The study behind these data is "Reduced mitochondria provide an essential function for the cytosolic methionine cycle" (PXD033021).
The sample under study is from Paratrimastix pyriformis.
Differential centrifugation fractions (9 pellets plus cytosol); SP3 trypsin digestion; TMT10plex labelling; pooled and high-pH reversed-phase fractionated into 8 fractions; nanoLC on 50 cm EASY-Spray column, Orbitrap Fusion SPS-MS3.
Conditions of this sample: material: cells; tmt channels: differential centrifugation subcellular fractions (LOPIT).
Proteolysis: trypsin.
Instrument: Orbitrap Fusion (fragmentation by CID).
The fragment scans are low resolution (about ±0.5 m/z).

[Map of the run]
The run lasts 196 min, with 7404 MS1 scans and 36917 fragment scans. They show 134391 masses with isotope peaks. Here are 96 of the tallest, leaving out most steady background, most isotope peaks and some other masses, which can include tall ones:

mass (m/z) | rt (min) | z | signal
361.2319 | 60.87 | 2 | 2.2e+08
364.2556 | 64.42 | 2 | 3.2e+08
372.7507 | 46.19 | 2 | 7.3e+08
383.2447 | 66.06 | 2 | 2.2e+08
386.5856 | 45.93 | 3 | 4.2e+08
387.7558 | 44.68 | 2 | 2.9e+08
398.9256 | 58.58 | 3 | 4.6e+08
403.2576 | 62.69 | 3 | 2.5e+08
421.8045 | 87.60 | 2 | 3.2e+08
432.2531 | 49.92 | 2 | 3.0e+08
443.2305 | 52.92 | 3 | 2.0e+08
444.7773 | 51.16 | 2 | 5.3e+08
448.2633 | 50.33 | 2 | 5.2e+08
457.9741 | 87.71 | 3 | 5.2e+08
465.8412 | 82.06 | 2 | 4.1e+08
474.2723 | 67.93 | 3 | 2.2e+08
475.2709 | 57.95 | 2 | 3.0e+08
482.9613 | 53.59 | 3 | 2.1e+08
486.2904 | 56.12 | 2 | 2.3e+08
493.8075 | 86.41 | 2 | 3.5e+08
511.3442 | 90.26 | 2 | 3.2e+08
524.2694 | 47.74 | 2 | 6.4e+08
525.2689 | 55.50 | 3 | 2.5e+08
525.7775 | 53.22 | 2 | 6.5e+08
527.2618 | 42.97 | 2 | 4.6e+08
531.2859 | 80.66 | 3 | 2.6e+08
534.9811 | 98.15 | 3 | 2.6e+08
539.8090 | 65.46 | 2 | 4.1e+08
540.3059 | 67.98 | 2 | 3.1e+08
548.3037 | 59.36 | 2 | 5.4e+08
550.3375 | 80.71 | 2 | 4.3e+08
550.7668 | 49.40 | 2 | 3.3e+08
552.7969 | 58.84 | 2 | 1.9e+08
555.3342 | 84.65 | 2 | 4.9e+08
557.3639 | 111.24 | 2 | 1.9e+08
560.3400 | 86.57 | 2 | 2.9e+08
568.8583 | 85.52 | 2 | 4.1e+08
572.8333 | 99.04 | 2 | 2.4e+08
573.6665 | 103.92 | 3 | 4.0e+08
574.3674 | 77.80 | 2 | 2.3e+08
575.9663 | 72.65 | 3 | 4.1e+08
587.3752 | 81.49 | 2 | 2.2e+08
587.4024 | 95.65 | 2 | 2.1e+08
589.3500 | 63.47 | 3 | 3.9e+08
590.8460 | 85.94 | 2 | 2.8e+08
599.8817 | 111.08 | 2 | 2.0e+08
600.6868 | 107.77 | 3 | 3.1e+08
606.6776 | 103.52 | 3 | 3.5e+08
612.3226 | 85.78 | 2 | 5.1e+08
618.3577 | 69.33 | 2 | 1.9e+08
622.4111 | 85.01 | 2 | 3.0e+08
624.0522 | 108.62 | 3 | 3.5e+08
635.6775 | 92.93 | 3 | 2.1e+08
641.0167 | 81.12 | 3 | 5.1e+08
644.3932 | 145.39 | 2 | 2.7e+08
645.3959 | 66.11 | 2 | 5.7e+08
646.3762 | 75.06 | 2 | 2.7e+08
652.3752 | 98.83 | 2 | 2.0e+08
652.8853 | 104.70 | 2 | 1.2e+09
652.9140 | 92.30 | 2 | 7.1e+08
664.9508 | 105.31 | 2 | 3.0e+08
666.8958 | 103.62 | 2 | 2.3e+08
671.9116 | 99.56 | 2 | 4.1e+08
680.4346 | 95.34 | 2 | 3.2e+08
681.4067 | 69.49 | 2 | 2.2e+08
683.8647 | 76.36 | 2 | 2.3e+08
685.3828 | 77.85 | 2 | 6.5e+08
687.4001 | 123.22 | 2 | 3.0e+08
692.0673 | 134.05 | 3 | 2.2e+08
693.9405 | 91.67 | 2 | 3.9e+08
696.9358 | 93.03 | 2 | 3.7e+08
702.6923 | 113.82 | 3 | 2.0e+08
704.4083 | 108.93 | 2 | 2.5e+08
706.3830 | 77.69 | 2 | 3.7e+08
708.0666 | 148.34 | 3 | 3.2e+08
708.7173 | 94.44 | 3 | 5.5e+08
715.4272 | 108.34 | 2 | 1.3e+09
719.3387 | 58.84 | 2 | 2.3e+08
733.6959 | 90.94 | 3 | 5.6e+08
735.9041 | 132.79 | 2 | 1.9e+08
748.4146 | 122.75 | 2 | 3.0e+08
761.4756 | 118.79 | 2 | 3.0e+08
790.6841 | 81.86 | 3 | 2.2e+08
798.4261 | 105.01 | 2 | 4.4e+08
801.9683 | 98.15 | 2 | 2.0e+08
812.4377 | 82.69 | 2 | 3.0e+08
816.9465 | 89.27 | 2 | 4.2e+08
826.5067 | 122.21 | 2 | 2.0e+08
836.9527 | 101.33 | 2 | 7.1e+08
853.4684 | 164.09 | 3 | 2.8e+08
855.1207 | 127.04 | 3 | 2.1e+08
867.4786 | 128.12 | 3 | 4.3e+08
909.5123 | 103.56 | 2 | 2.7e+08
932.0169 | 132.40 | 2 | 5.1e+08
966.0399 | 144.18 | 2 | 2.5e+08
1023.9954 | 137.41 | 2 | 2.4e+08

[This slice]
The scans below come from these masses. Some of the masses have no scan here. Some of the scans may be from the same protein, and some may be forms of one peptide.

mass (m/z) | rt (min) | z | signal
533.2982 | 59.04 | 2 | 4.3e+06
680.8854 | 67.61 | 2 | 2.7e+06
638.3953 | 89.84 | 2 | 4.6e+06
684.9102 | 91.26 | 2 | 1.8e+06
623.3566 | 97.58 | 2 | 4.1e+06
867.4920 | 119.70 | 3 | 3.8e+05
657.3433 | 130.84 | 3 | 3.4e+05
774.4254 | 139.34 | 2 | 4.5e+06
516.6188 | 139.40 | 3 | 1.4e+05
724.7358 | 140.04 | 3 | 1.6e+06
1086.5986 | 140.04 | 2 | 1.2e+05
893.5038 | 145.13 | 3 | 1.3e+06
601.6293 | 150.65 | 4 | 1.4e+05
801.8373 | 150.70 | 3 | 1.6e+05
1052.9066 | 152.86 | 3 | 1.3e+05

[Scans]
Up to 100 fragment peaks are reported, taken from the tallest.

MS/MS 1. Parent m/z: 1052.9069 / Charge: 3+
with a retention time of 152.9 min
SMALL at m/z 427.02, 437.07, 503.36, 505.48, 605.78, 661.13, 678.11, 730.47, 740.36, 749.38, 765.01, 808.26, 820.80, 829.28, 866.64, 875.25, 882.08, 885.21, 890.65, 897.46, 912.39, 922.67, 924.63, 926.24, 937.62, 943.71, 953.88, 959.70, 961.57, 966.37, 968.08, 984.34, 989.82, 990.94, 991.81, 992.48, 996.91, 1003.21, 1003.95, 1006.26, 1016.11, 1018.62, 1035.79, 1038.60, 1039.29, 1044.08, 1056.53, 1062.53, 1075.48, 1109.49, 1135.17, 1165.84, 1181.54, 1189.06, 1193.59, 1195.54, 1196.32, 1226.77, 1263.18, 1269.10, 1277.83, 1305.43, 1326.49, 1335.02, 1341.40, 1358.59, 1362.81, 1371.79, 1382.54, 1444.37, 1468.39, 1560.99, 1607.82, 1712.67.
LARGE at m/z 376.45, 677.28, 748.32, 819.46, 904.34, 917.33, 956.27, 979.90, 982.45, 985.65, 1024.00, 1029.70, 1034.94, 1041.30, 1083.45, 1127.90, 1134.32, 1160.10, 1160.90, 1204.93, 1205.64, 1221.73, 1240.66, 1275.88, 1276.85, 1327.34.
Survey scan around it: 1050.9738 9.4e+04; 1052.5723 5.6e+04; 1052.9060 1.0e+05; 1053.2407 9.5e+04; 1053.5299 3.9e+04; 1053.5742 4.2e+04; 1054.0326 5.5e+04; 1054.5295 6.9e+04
Ions assigned:
  376.45 y(1)
  677.28 y(4)
  678.11 y(4) iso1
  748.32 y(5)
  749.38 y(5) iso1
  819.46 y(6)
  866.64 b(6)
  890.65 b(17)^2 or y(7)
  926.24 y(19)^2 or b(18)^2
  961.57 y(20)^2 or b(19)^2
  989.82 y(21)^2
  1003.21 b(20)-H2O^2
  1038.60 b(21)-H2O^2
  1062.53 y(9)
  1083.45 b(22)^2
  1160.10 b(24)-H2O^2
  1189.06 y(25)^2
  1204.93 b(25)^2
  1275.88 b(27)^2
  1326.49 b(28)^2
  1607.82 b(15)
Best candidate: [TMT6plex]-LFAAFSPLTGASSGAATAATAATAAAATEK[TMT6plex] at M+1 - 99%
From: Vacuolar protein sorting-associated protein vps13 (PAPYR_9287, A0ABQ8UCD0)

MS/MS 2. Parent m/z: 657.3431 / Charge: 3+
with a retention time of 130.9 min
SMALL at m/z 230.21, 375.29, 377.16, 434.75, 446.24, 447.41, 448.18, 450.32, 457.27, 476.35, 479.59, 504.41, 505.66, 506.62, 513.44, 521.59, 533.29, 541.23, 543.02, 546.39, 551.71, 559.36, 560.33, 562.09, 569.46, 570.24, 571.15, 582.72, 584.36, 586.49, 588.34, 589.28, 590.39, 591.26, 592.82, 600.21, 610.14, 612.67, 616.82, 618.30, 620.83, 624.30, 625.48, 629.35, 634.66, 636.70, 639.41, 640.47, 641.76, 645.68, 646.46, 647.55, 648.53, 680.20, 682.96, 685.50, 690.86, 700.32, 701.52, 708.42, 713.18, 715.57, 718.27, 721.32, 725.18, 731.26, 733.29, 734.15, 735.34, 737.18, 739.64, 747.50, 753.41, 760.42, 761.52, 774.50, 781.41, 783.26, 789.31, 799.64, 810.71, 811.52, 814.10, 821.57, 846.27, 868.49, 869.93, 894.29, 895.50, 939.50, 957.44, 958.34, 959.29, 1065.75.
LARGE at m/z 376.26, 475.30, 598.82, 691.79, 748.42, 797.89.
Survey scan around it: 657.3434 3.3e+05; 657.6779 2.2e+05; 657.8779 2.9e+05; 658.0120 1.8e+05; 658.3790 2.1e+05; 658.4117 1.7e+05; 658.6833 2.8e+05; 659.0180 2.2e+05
Ions assigned:
  376.26 y(1)
  377.16 y(1) iso1
  475.30 y(2)
  588.34 y(3)
  589.28 y(3) iso1
  598.82 b(8)^2
  624.30 a(3)
  647.55 b(9)-H2O^2
  691.79 b(10)^2
  748.42 b(11)^2
  774.50 y(5)
  781.41 b(4)
  797.89 b(12)^2
Best candidate: [TMT6plex]-DFC[Carbamidomethyl]ELGNMDALVK[TMT6plex] - 99%
From: Protein kinase domain-containing protein (PAPYR_4638, A0ABQ8UJF3)

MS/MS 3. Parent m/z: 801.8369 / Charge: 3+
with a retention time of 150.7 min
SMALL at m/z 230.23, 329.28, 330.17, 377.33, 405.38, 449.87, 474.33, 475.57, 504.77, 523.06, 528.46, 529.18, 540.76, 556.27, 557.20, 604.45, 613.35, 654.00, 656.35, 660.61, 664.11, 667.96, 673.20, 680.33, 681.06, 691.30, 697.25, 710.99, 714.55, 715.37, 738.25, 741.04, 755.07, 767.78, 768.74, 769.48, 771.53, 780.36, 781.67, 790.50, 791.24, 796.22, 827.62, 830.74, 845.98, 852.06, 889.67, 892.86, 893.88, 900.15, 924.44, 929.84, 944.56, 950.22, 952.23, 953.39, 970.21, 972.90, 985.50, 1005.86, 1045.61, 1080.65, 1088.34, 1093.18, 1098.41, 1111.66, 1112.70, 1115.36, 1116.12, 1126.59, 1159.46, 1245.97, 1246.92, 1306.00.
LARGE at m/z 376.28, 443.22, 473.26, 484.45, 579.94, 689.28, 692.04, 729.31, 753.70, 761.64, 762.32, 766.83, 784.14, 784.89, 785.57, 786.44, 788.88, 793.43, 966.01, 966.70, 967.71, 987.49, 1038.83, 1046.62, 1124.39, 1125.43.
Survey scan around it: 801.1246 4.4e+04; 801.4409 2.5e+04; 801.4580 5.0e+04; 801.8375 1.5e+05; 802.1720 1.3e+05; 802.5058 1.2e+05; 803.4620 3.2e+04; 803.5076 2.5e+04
Ions assigned:
  329.28 b(1)
  376.28 y(1)
  443.22 b(2)
  473.26 y(2)
  474.33 y(2) iso1
  484.45 b(8)-H2O^2
  528.46 a(3)
  556.27 b(3)
  579.94 y(6)^2
  613.35 b(4)
  714.55 b(5)
  715.37 b(5) iso1
  753.70 y(9)^2
  788.88 y(10)^2
  827.62 b(6)
  830.74 y(3)
  944.56 y(4)
  966.01 b(14)^2
  985.50 b(8)
  1045.61 y(5)
  1306.00 y(7)
Best candidate: [TMT6plex]-VNIGTLASLFLTNK[TMT6plex]PK[TMT6plex] - 99%
From: Glycerol dehydrogenase (PAPYR_6299, A0ABQ8UFL2)

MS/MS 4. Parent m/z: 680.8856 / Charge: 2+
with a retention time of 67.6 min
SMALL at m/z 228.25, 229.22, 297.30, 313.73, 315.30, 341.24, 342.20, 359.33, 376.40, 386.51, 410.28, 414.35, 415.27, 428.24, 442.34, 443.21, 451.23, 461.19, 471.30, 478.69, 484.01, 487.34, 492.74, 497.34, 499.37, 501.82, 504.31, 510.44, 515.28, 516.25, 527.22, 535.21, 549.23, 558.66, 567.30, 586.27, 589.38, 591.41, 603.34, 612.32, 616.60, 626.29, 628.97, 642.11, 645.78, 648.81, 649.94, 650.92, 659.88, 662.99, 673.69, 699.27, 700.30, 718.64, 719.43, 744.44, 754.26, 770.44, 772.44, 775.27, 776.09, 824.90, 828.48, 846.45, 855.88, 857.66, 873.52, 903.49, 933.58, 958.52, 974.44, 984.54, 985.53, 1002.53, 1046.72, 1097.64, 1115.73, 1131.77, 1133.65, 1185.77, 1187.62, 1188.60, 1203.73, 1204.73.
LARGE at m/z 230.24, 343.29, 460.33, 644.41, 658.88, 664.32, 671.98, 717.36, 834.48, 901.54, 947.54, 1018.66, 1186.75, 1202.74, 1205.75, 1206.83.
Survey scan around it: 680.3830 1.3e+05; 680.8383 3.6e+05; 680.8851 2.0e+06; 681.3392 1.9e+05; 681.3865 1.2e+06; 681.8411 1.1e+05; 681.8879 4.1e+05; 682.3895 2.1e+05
Ions assigned:
  228.25 y(2)-H2O
  229.22 y(2)-NH3
  315.30 a(1)
  341.24 y(3)-H2O
  343.29 b(1)
  359.33 y(3)
  414.35 b(2)
  415.27 b(2) iso1
  442.34 y(4)-H2O
  460.33 y(4)
  461.19 y(4) iso1
  487.34 a(3)
  497.34 b(3)-H2O
  515.28 b(3)
  516.25 b(3) iso1
  589.38 y(5)
  644.41 b(4)
  671.98 p-H2O^2
  717.36 y(6)
  744.44 a(5)
  772.44 b(5)
  828.48 y(7)-H2O
  846.45 y(7)
  873.52 a(6)
  901.54 b(6)
  947.54 y(8)
  984.54 b(7)-H2O
  1002.53 b(7)
  1018.66 y(9)
  1097.64 b(8)-H2O
  1115.73 b(8)
  1186.75 b(9)
  1187.62 b(9) iso1
Best candidate: [TMT6plex]-LATEQETLAR - 99%
From: Vacuolar protein sorting-associated protein vps13 (PAPYR_9287, A0ABQ8UCD0)

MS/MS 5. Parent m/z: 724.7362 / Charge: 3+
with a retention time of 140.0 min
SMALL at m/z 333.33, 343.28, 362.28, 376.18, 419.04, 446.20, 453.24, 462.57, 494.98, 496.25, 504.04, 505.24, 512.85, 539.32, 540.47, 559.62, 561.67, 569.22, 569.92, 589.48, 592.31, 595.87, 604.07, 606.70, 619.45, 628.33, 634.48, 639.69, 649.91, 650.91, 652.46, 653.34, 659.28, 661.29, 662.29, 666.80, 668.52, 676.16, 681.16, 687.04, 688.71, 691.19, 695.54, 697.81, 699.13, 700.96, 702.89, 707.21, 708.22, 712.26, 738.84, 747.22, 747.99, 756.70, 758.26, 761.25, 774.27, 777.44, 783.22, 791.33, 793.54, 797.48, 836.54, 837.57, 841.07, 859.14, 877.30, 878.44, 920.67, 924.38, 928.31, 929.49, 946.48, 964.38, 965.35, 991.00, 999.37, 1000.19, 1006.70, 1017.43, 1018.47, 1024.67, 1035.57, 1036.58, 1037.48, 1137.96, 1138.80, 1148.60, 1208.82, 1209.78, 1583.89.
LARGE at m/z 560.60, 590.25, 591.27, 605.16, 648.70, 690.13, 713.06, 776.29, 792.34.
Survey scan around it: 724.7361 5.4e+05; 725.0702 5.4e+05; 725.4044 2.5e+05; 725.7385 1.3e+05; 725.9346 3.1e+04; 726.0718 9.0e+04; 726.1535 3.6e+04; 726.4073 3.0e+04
Ions assigned:
  343.28 b(1)
  419.04 b(6)^2
  539.32 b(3)
  540.47 b(3) iso1
  560.60 b(9)-H2O^2
  569.22 b(9)^2
  590.25 y(5)
  591.27 y(5) iso1
  605.16 b(10)^2
  634.48 b(4)-H2O
  648.70 b(11)^2
  652.46 b(4)
  653.34 b(4) iso1
  661.29 y(6)
  662.29 y(6) iso1
  690.13 b(12)-H2O^2
  699.13 b(12)^2
  756.70 b(13)^2
  758.26 y(7)-H2O
  776.29 y(7)
  777.44 y(7) iso1
  783.22 b(14)-H2O^2
  792.34 b(14)^2
  836.54 b(6)
  837.57 b(6) iso1
  877.30 y(8)
  878.44 y(8) iso1
  964.38 y(9)
  965.35 y(9) iso1
  1006.70 b(8)-H2O
  1017.43 y(10)-H2O
  1018.47 y(10)-H2O iso1
  1035.57 y(10)
  1036.58 y(10) iso1
Best candidate: [TMT6plex]-LPVIAISTLASTDAPC[Carbamidomethyl]SAR - 99%
From: Glycerol dehydrogenase (PAPYR_6299, A0ABQ8UFL2)

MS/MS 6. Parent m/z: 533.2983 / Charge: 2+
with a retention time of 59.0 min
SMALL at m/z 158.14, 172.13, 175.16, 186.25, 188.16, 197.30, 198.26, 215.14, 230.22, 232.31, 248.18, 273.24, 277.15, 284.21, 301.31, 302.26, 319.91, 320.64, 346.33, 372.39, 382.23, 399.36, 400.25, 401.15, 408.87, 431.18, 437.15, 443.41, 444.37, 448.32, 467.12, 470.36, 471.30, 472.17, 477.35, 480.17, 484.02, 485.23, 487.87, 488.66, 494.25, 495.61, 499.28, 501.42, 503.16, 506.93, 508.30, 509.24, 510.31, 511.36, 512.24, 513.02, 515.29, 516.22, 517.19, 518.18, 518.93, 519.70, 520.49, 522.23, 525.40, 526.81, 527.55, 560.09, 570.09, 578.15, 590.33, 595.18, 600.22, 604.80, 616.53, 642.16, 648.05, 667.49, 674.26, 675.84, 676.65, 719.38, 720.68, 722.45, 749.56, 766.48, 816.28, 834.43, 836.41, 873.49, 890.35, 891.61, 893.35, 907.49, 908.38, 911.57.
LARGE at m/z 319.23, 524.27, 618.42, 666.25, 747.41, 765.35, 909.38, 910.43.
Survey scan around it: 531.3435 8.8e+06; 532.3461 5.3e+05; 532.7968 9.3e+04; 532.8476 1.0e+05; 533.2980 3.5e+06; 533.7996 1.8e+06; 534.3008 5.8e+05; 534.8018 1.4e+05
Ions assigned:
  158.14 y(1)-NH3
  175.16 y(1)
  215.14 y(2)-NH3
  273.24 a(1)
  301.31 b(1)
  319.23 y(3)
  372.39 a(2)
  400.25 b(2)
  401.15 b(2) iso1
  431.18 y(4)-NH3
  443.41 a(3)
  448.32 y(4)
  471.30 b(3)
  472.17 b(3) iso1
  524.27 p-H2O^2
  590.33 a(4)
  595.18 y(5)
  618.42 b(4)
  666.25 y(6)
  719.38 a(5)
  747.41 b(5)
  765.35 y(7)
  766.48 y(7) iso1
  834.43 b(6)
  873.49 b(7)-H2O
  891.61 b(7)
Best candidate: [TMT6plex]-AVAFESGR - 99%
From: Glycerol dehydrogenase (PAPYR_6299, A0ABQ8UFL2)

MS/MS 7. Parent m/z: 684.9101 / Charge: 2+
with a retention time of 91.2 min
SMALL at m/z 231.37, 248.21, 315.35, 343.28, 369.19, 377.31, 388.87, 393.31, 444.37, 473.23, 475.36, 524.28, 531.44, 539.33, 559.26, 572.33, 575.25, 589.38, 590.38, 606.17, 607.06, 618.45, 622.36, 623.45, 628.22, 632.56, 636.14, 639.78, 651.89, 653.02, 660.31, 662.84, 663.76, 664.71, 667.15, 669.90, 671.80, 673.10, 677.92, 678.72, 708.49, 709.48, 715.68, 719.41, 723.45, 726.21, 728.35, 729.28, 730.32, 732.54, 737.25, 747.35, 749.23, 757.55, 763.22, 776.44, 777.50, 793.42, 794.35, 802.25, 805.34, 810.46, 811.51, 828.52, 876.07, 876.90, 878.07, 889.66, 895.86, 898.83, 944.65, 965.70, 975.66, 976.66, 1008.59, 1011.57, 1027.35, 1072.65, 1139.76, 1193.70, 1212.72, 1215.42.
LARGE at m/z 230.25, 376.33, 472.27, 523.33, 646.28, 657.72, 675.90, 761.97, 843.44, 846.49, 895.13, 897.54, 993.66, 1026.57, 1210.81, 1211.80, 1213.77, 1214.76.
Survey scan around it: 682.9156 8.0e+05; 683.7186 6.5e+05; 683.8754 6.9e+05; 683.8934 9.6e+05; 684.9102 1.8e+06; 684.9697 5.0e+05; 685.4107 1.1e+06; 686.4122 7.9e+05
Ions assigned:
  315.35 a(1)
  343.28 b(1)
  376.33 y(1)
  377.31 y(1) iso1
  444.37 a(2)
  472.27 b(2)
  473.23 b(2) iso1
  523.33 y(2)
  524.28 y(2) iso1
  559.26 b(3)
  622.36 y(3)
  623.45 y(3) iso1
  646.28 b(4)
  675.90 p-H2O^2
  719.41 a(5)
  723.45 y(4)
  747.35 b(5)
  793.42 y(5)-NH3
  794.35 y(5)-NH3 iso1
  810.46 y(5)
  811.51 y(5) iso1
  828.52 b(6)-H2O
  846.49 b(6)
  897.54 y(6)
  993.66 b(7)
  1008.59 y(7)-H2O
  1026.57 y(7)
Best candidate: [TMT6plex]-LESSTVFK[TMT6plex] - 99%
From: Vacuolar protein sorting-associated protein vps13 (PAPYR_9287, A0ABQ8UCD0)

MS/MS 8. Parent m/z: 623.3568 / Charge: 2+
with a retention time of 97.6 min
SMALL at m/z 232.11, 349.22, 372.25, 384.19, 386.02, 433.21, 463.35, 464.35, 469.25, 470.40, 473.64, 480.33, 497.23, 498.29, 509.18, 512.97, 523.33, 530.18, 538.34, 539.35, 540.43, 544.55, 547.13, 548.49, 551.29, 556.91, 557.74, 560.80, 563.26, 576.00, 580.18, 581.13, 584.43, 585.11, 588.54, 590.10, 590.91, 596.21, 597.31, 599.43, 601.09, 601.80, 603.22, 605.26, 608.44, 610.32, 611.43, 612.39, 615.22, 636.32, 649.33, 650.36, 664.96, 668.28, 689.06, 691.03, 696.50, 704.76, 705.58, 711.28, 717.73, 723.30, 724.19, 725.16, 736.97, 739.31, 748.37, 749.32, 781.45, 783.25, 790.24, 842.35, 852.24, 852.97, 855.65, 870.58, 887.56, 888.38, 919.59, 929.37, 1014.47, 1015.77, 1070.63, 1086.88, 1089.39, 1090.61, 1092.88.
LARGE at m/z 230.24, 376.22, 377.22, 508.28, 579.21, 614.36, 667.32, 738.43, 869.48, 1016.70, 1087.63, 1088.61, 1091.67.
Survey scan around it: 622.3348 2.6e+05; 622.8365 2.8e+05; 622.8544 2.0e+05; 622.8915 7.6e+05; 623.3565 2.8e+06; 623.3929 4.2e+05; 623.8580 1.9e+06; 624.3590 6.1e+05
Ions assigned:
  349.22 a(1)
  376.22 y(1)
  377.22 b(1)
  480.33 a(2)
  508.28 b(2)
  509.18 b(2) iso1
  523.33 y(2)
  551.29 a(3)
  579.21 b(3)
  580.18 b(3) iso1
  610.32 y(3)
  614.36 p-H2O^2
  636.32 b(4)
  649.33 y(4)-H2O
  667.32 y(4)
  668.28 y(4) iso1
  723.30 b(5)
  724.19 b(5) iso1
  738.43 y(5)
  739.31 y(5) iso1
  869.48 y(6)
  870.58 y(6) iso1
Best candidate: [TMT6plex]-FMAGSFK[TMT6plex] - 99%
From: Ubiquitin-like domain-containing protein (PAPYR_9788, A0ABQ8U7K2)

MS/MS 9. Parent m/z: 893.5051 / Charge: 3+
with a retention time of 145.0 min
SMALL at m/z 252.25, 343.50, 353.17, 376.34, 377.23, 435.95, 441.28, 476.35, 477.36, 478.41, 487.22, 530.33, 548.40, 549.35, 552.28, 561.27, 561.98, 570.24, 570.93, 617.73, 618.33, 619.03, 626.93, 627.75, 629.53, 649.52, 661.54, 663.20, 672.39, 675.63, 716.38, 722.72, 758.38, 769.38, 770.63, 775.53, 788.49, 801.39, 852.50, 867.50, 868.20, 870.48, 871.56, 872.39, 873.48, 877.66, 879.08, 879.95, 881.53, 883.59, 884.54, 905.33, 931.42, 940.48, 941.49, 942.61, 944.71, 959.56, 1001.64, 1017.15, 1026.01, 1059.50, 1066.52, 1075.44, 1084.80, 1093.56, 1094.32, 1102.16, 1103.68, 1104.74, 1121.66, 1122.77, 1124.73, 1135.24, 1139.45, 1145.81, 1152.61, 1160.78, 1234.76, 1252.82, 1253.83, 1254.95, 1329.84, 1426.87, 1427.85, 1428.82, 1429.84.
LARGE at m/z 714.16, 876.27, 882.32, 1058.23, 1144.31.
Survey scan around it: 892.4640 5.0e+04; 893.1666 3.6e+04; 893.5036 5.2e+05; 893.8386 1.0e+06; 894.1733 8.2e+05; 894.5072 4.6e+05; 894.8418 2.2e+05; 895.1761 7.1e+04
Ions assigned:
  530.33 y(5)
  629.53 y(6)
  714.16 y(13)^2
  769.38 b(5)
  770.63 y(14)^2
  788.49 b(13)^2
  852.50 b(6)-H2O
  870.48 b(6)
  871.56 b(6) iso1
  940.48 y(9)
  941.49 y(9) iso1
  1121.66 b(9)-H2O
  1122.77 b(9)-H2O iso1
  1252.82 b(10) or b(22)^2
  1426.87 y(13)
  1427.85 y(13) iso1
Best candidate: [TMT6plex]-LPETVTPATLPPEYPTIVGLGQR - 90%
From: Ubiquitin-like domain-containing protein (PAPYR_9788, A0ABQ8U7K2)

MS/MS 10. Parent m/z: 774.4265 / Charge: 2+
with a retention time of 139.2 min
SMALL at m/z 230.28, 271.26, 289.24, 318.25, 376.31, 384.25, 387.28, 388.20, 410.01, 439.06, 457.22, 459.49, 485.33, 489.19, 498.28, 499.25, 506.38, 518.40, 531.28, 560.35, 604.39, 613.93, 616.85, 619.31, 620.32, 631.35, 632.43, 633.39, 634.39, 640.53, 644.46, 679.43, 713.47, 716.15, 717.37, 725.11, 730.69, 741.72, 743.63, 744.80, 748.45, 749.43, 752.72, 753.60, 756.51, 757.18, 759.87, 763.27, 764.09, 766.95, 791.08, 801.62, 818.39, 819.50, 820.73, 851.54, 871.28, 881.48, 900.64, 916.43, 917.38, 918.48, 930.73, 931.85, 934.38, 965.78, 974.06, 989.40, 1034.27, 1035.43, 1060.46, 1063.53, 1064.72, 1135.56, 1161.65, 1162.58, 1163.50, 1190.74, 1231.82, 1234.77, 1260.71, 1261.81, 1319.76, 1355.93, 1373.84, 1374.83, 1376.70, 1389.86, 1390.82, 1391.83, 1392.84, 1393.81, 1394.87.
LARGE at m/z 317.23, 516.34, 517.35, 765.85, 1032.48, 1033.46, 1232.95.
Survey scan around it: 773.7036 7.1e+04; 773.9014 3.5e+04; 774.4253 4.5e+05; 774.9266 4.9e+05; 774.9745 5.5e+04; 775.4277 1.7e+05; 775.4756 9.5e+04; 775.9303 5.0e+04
Ions assigned:
  271.26 y(2)-NH3
  289.24 a(1)
  317.23 b(1)
  387.28 y(3)
  388.20 y(3) iso1
  485.33 b(3)
  498.28 y(4)-H2O
  516.34 y(4)
  604.39 a(4)
  631.35 y(5)
  632.43 b(4)
  633.39 b(4) iso1
  713.47 y(6)-NH3
  730.69 y(6)
  765.85 p-H2O^2
  818.39 b(5)
  916.43 y(7)
  917.38 b(6)
  918.48 b(6) iso1
  1032.48 b(7)
  1063.53 y(8)
  1161.65 b(8)
  1231.82 y(10)
  1260.71 b(9)
  1373.84 b(10)
Best candidate: [TMT6plex]-SPAFWVDEVLR - 99%
From: Ubiquitin-like domain-containing protein (PAPYR_9788, A0ABQ8U7K2)

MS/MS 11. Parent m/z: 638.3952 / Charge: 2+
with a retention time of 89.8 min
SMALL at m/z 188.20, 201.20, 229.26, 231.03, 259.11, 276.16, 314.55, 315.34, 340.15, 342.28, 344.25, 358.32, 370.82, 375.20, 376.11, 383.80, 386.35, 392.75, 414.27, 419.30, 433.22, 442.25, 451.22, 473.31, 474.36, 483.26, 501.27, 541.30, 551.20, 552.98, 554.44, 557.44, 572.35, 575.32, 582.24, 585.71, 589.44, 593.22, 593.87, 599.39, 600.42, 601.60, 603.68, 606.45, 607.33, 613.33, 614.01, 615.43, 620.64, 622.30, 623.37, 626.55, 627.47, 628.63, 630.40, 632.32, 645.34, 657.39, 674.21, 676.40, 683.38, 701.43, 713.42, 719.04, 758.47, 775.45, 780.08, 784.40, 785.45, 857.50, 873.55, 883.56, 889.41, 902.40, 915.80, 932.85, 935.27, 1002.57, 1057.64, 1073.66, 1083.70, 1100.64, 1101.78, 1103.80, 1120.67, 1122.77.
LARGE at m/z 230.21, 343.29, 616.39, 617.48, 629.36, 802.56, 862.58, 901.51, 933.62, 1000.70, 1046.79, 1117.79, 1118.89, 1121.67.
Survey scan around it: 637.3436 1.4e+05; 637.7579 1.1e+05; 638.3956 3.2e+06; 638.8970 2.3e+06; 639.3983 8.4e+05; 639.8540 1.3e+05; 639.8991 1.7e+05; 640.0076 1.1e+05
Ions assigned:
  259.11 y(2)-NH3
  276.16 y(2)
  315.34 a(1)
  343.29 b(1)
  358.32 y(3)-NH3
  375.20 y(3)
  386.35 a(2)
  414.27 b(2)
  473.31 a(3)
  474.36 y(4)
  483.26 b(3)-H2O
  501.27 b(3)
  572.35 a(4)
  575.32 y(5)
  600.42 b(4)
  601.60 b(4) iso1
  629.36 p-H2O^2
  676.40 y(6)
  683.38 b(5)-H2O
  701.43 b(5)
  758.47 y(7)-NH3
  775.45 y(7)
  802.56 b(6)
  862.58 y(8)
  873.55 a(7)
  883.56 b(7)-H2O
  901.51 b(7)
  902.40 b(7) iso1
  933.62 y(9)
  1000.70 b(8)
  1083.70 b(9)-H2O
  1101.78 b(9)
Best candidate: [TMT6plex]-LASVTTVVTR - 99%
From: Ubiquitin-like domain-containing protein (PAPYR_9788, A0ABQ8U7K2)

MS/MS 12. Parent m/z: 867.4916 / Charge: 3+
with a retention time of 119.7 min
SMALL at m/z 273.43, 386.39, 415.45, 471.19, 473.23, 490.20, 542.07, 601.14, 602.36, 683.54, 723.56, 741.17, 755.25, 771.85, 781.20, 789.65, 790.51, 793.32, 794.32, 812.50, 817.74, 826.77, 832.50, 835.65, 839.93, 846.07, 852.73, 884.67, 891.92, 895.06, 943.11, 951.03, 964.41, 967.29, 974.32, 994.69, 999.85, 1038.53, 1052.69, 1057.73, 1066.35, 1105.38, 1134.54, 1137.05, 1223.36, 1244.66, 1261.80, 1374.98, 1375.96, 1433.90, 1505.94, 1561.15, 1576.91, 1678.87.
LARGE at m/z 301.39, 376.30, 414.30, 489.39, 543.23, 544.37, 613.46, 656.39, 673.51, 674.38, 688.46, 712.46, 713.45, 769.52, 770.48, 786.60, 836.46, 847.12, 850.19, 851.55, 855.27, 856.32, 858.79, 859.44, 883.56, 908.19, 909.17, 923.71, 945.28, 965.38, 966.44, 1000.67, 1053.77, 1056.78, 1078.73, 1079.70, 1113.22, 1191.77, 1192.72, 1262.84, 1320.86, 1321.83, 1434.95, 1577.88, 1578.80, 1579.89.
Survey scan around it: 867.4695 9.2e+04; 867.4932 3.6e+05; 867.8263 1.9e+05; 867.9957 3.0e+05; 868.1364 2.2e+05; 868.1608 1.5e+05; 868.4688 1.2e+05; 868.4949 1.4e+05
Ions assigned:
  376.30 y(1)
  471.19 b(3)
  489.39 y(2)
  602.36 y(3)
  613.46 b(5)
  673.51 y(4)
  674.38 y(4) iso1
  712.46 b(6)
  713.45 b(6) iso1
  786.60 y(5)
  908.19 b(15)^2
  923.71 y(6)
  945.28 y(14)^2
  964.41 b(16)^2
  994.69 y(15)^2
  1052.69 y(7)
  1056.78 b(18)^2 or y(17)-H2O^2
  1113.22 b(19)^2
  1137.05 y(19)^2
Best candidate: [TMT6plex]-VAAAAVPSETMQYEHIALLK[TMT6plex] - 95%
From: Vacuolar protein sorting-associated protein vps13 (PAPYR_9287, A0ABQ8UCD0)

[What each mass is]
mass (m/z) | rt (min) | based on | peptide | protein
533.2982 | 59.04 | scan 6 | [TMT6plex]-AVAFESGR | Glycerol dehydrogenase (A0ABQ8UFL2)
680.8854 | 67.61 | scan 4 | [TMT6plex]-LATEQETLAR | Vacuolar protein sorting-associated protein vps13 (A0ABQ8UCD0)
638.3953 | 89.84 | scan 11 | [TMT6plex]-LASVTTVVTR | Ubiquitin-like domain-containing protein (A0ABQ8U7K2)
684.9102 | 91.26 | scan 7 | [TMT6plex]-LESSTVFK[TMT6plex] | Vacuolar protein sorting-associated protein vps13 (A0ABQ8UCD0)
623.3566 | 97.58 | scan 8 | [TMT6plex]-FMAGSFK[TMT6plex] | Ubiquitin-like domain-containing protein (A0ABQ8U7K2)
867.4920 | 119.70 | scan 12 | [TMT6plex]-VAAAAVPSETMQYEHIALLK[TMT6plex] | Vacuolar protein sorting-associated protein vps13 (A0ABQ8UCD0)
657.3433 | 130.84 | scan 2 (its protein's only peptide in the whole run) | [TMT6plex]-DFC[Carbamidomethyl]ELGNMDALVK[TMT6plex] | Protein kinase domain-containing protein (A0ABQ8UJF3) (rests on one peptide)
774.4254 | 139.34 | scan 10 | [TMT6plex]-SPAFWVDEVLR | Ubiquitin-like domain-containing protein (A0ABQ8U7K2)
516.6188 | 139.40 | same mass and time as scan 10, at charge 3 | [TMT6plex]-SPAFWVDEVLR | Ubiquitin-like domain-containing protein (A0ABQ8U7K2)
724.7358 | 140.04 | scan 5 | [TMT6plex]-LPVIAISTLASTDAPC[Carbamidomethyl]SAR | Glycerol dehydrogenase (A0ABQ8UFL2)
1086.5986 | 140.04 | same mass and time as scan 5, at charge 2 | [TMT6plex]-LPVIAISTLASTDAPC[Carbamidomethyl]SAR | Glycerol dehydrogenase (A0ABQ8UFL2)
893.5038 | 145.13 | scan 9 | [TMT6plex]-LPETVTPATLPPEYPTIVGLGQR | Ubiquitin-like domain-containing protein (A0ABQ8U7K2)
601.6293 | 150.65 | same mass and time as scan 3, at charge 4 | [TMT6plex]-VNIGTLASLFLTNK[TMT6plex]PK[TMT6plex] | Glycerol dehydrogenase (A0ABQ8UFL2)
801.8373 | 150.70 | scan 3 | [TMT6plex]-VNIGTLASLFLTNK[TMT6plex]PK[TMT6plex] | Glycerol dehydrogenase (A0ABQ8UFL2)
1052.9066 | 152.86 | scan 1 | [TMT6plex]-LFAAFSPLTGASSGAATAATAATAAAATEK[TMT6plex] at M+1 | Vacuolar protein sorting-associated protein vps13 (A0ABQ8UCD0)

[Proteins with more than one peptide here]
- Scans 1, 4, 7 and 12: 4 peptides of Vacuolar protein sorting-associated protein vps13 (PAPYR_9287, A0ABQ8UCD0). These scans cover residues 300-309, 1134-1183 and 1961-1968 of its 2165 residues.
- Scans 3, 5 and 6: 3 peptides of Glycerol dehydrogenase (PAPYR_6299, A0ABQ8UFL2). These scans cover residues 108-134 and 282-297 of its 374 residues.
- Scans 8, 9, 10 and 11: 4 peptides of Ubiquitin-like domain-containing protein (PAPYR_9788, A0ABQ8U7K2). These scans cover residues 342-348, 351-360, 507-517 and 521-543 of its 823 residues.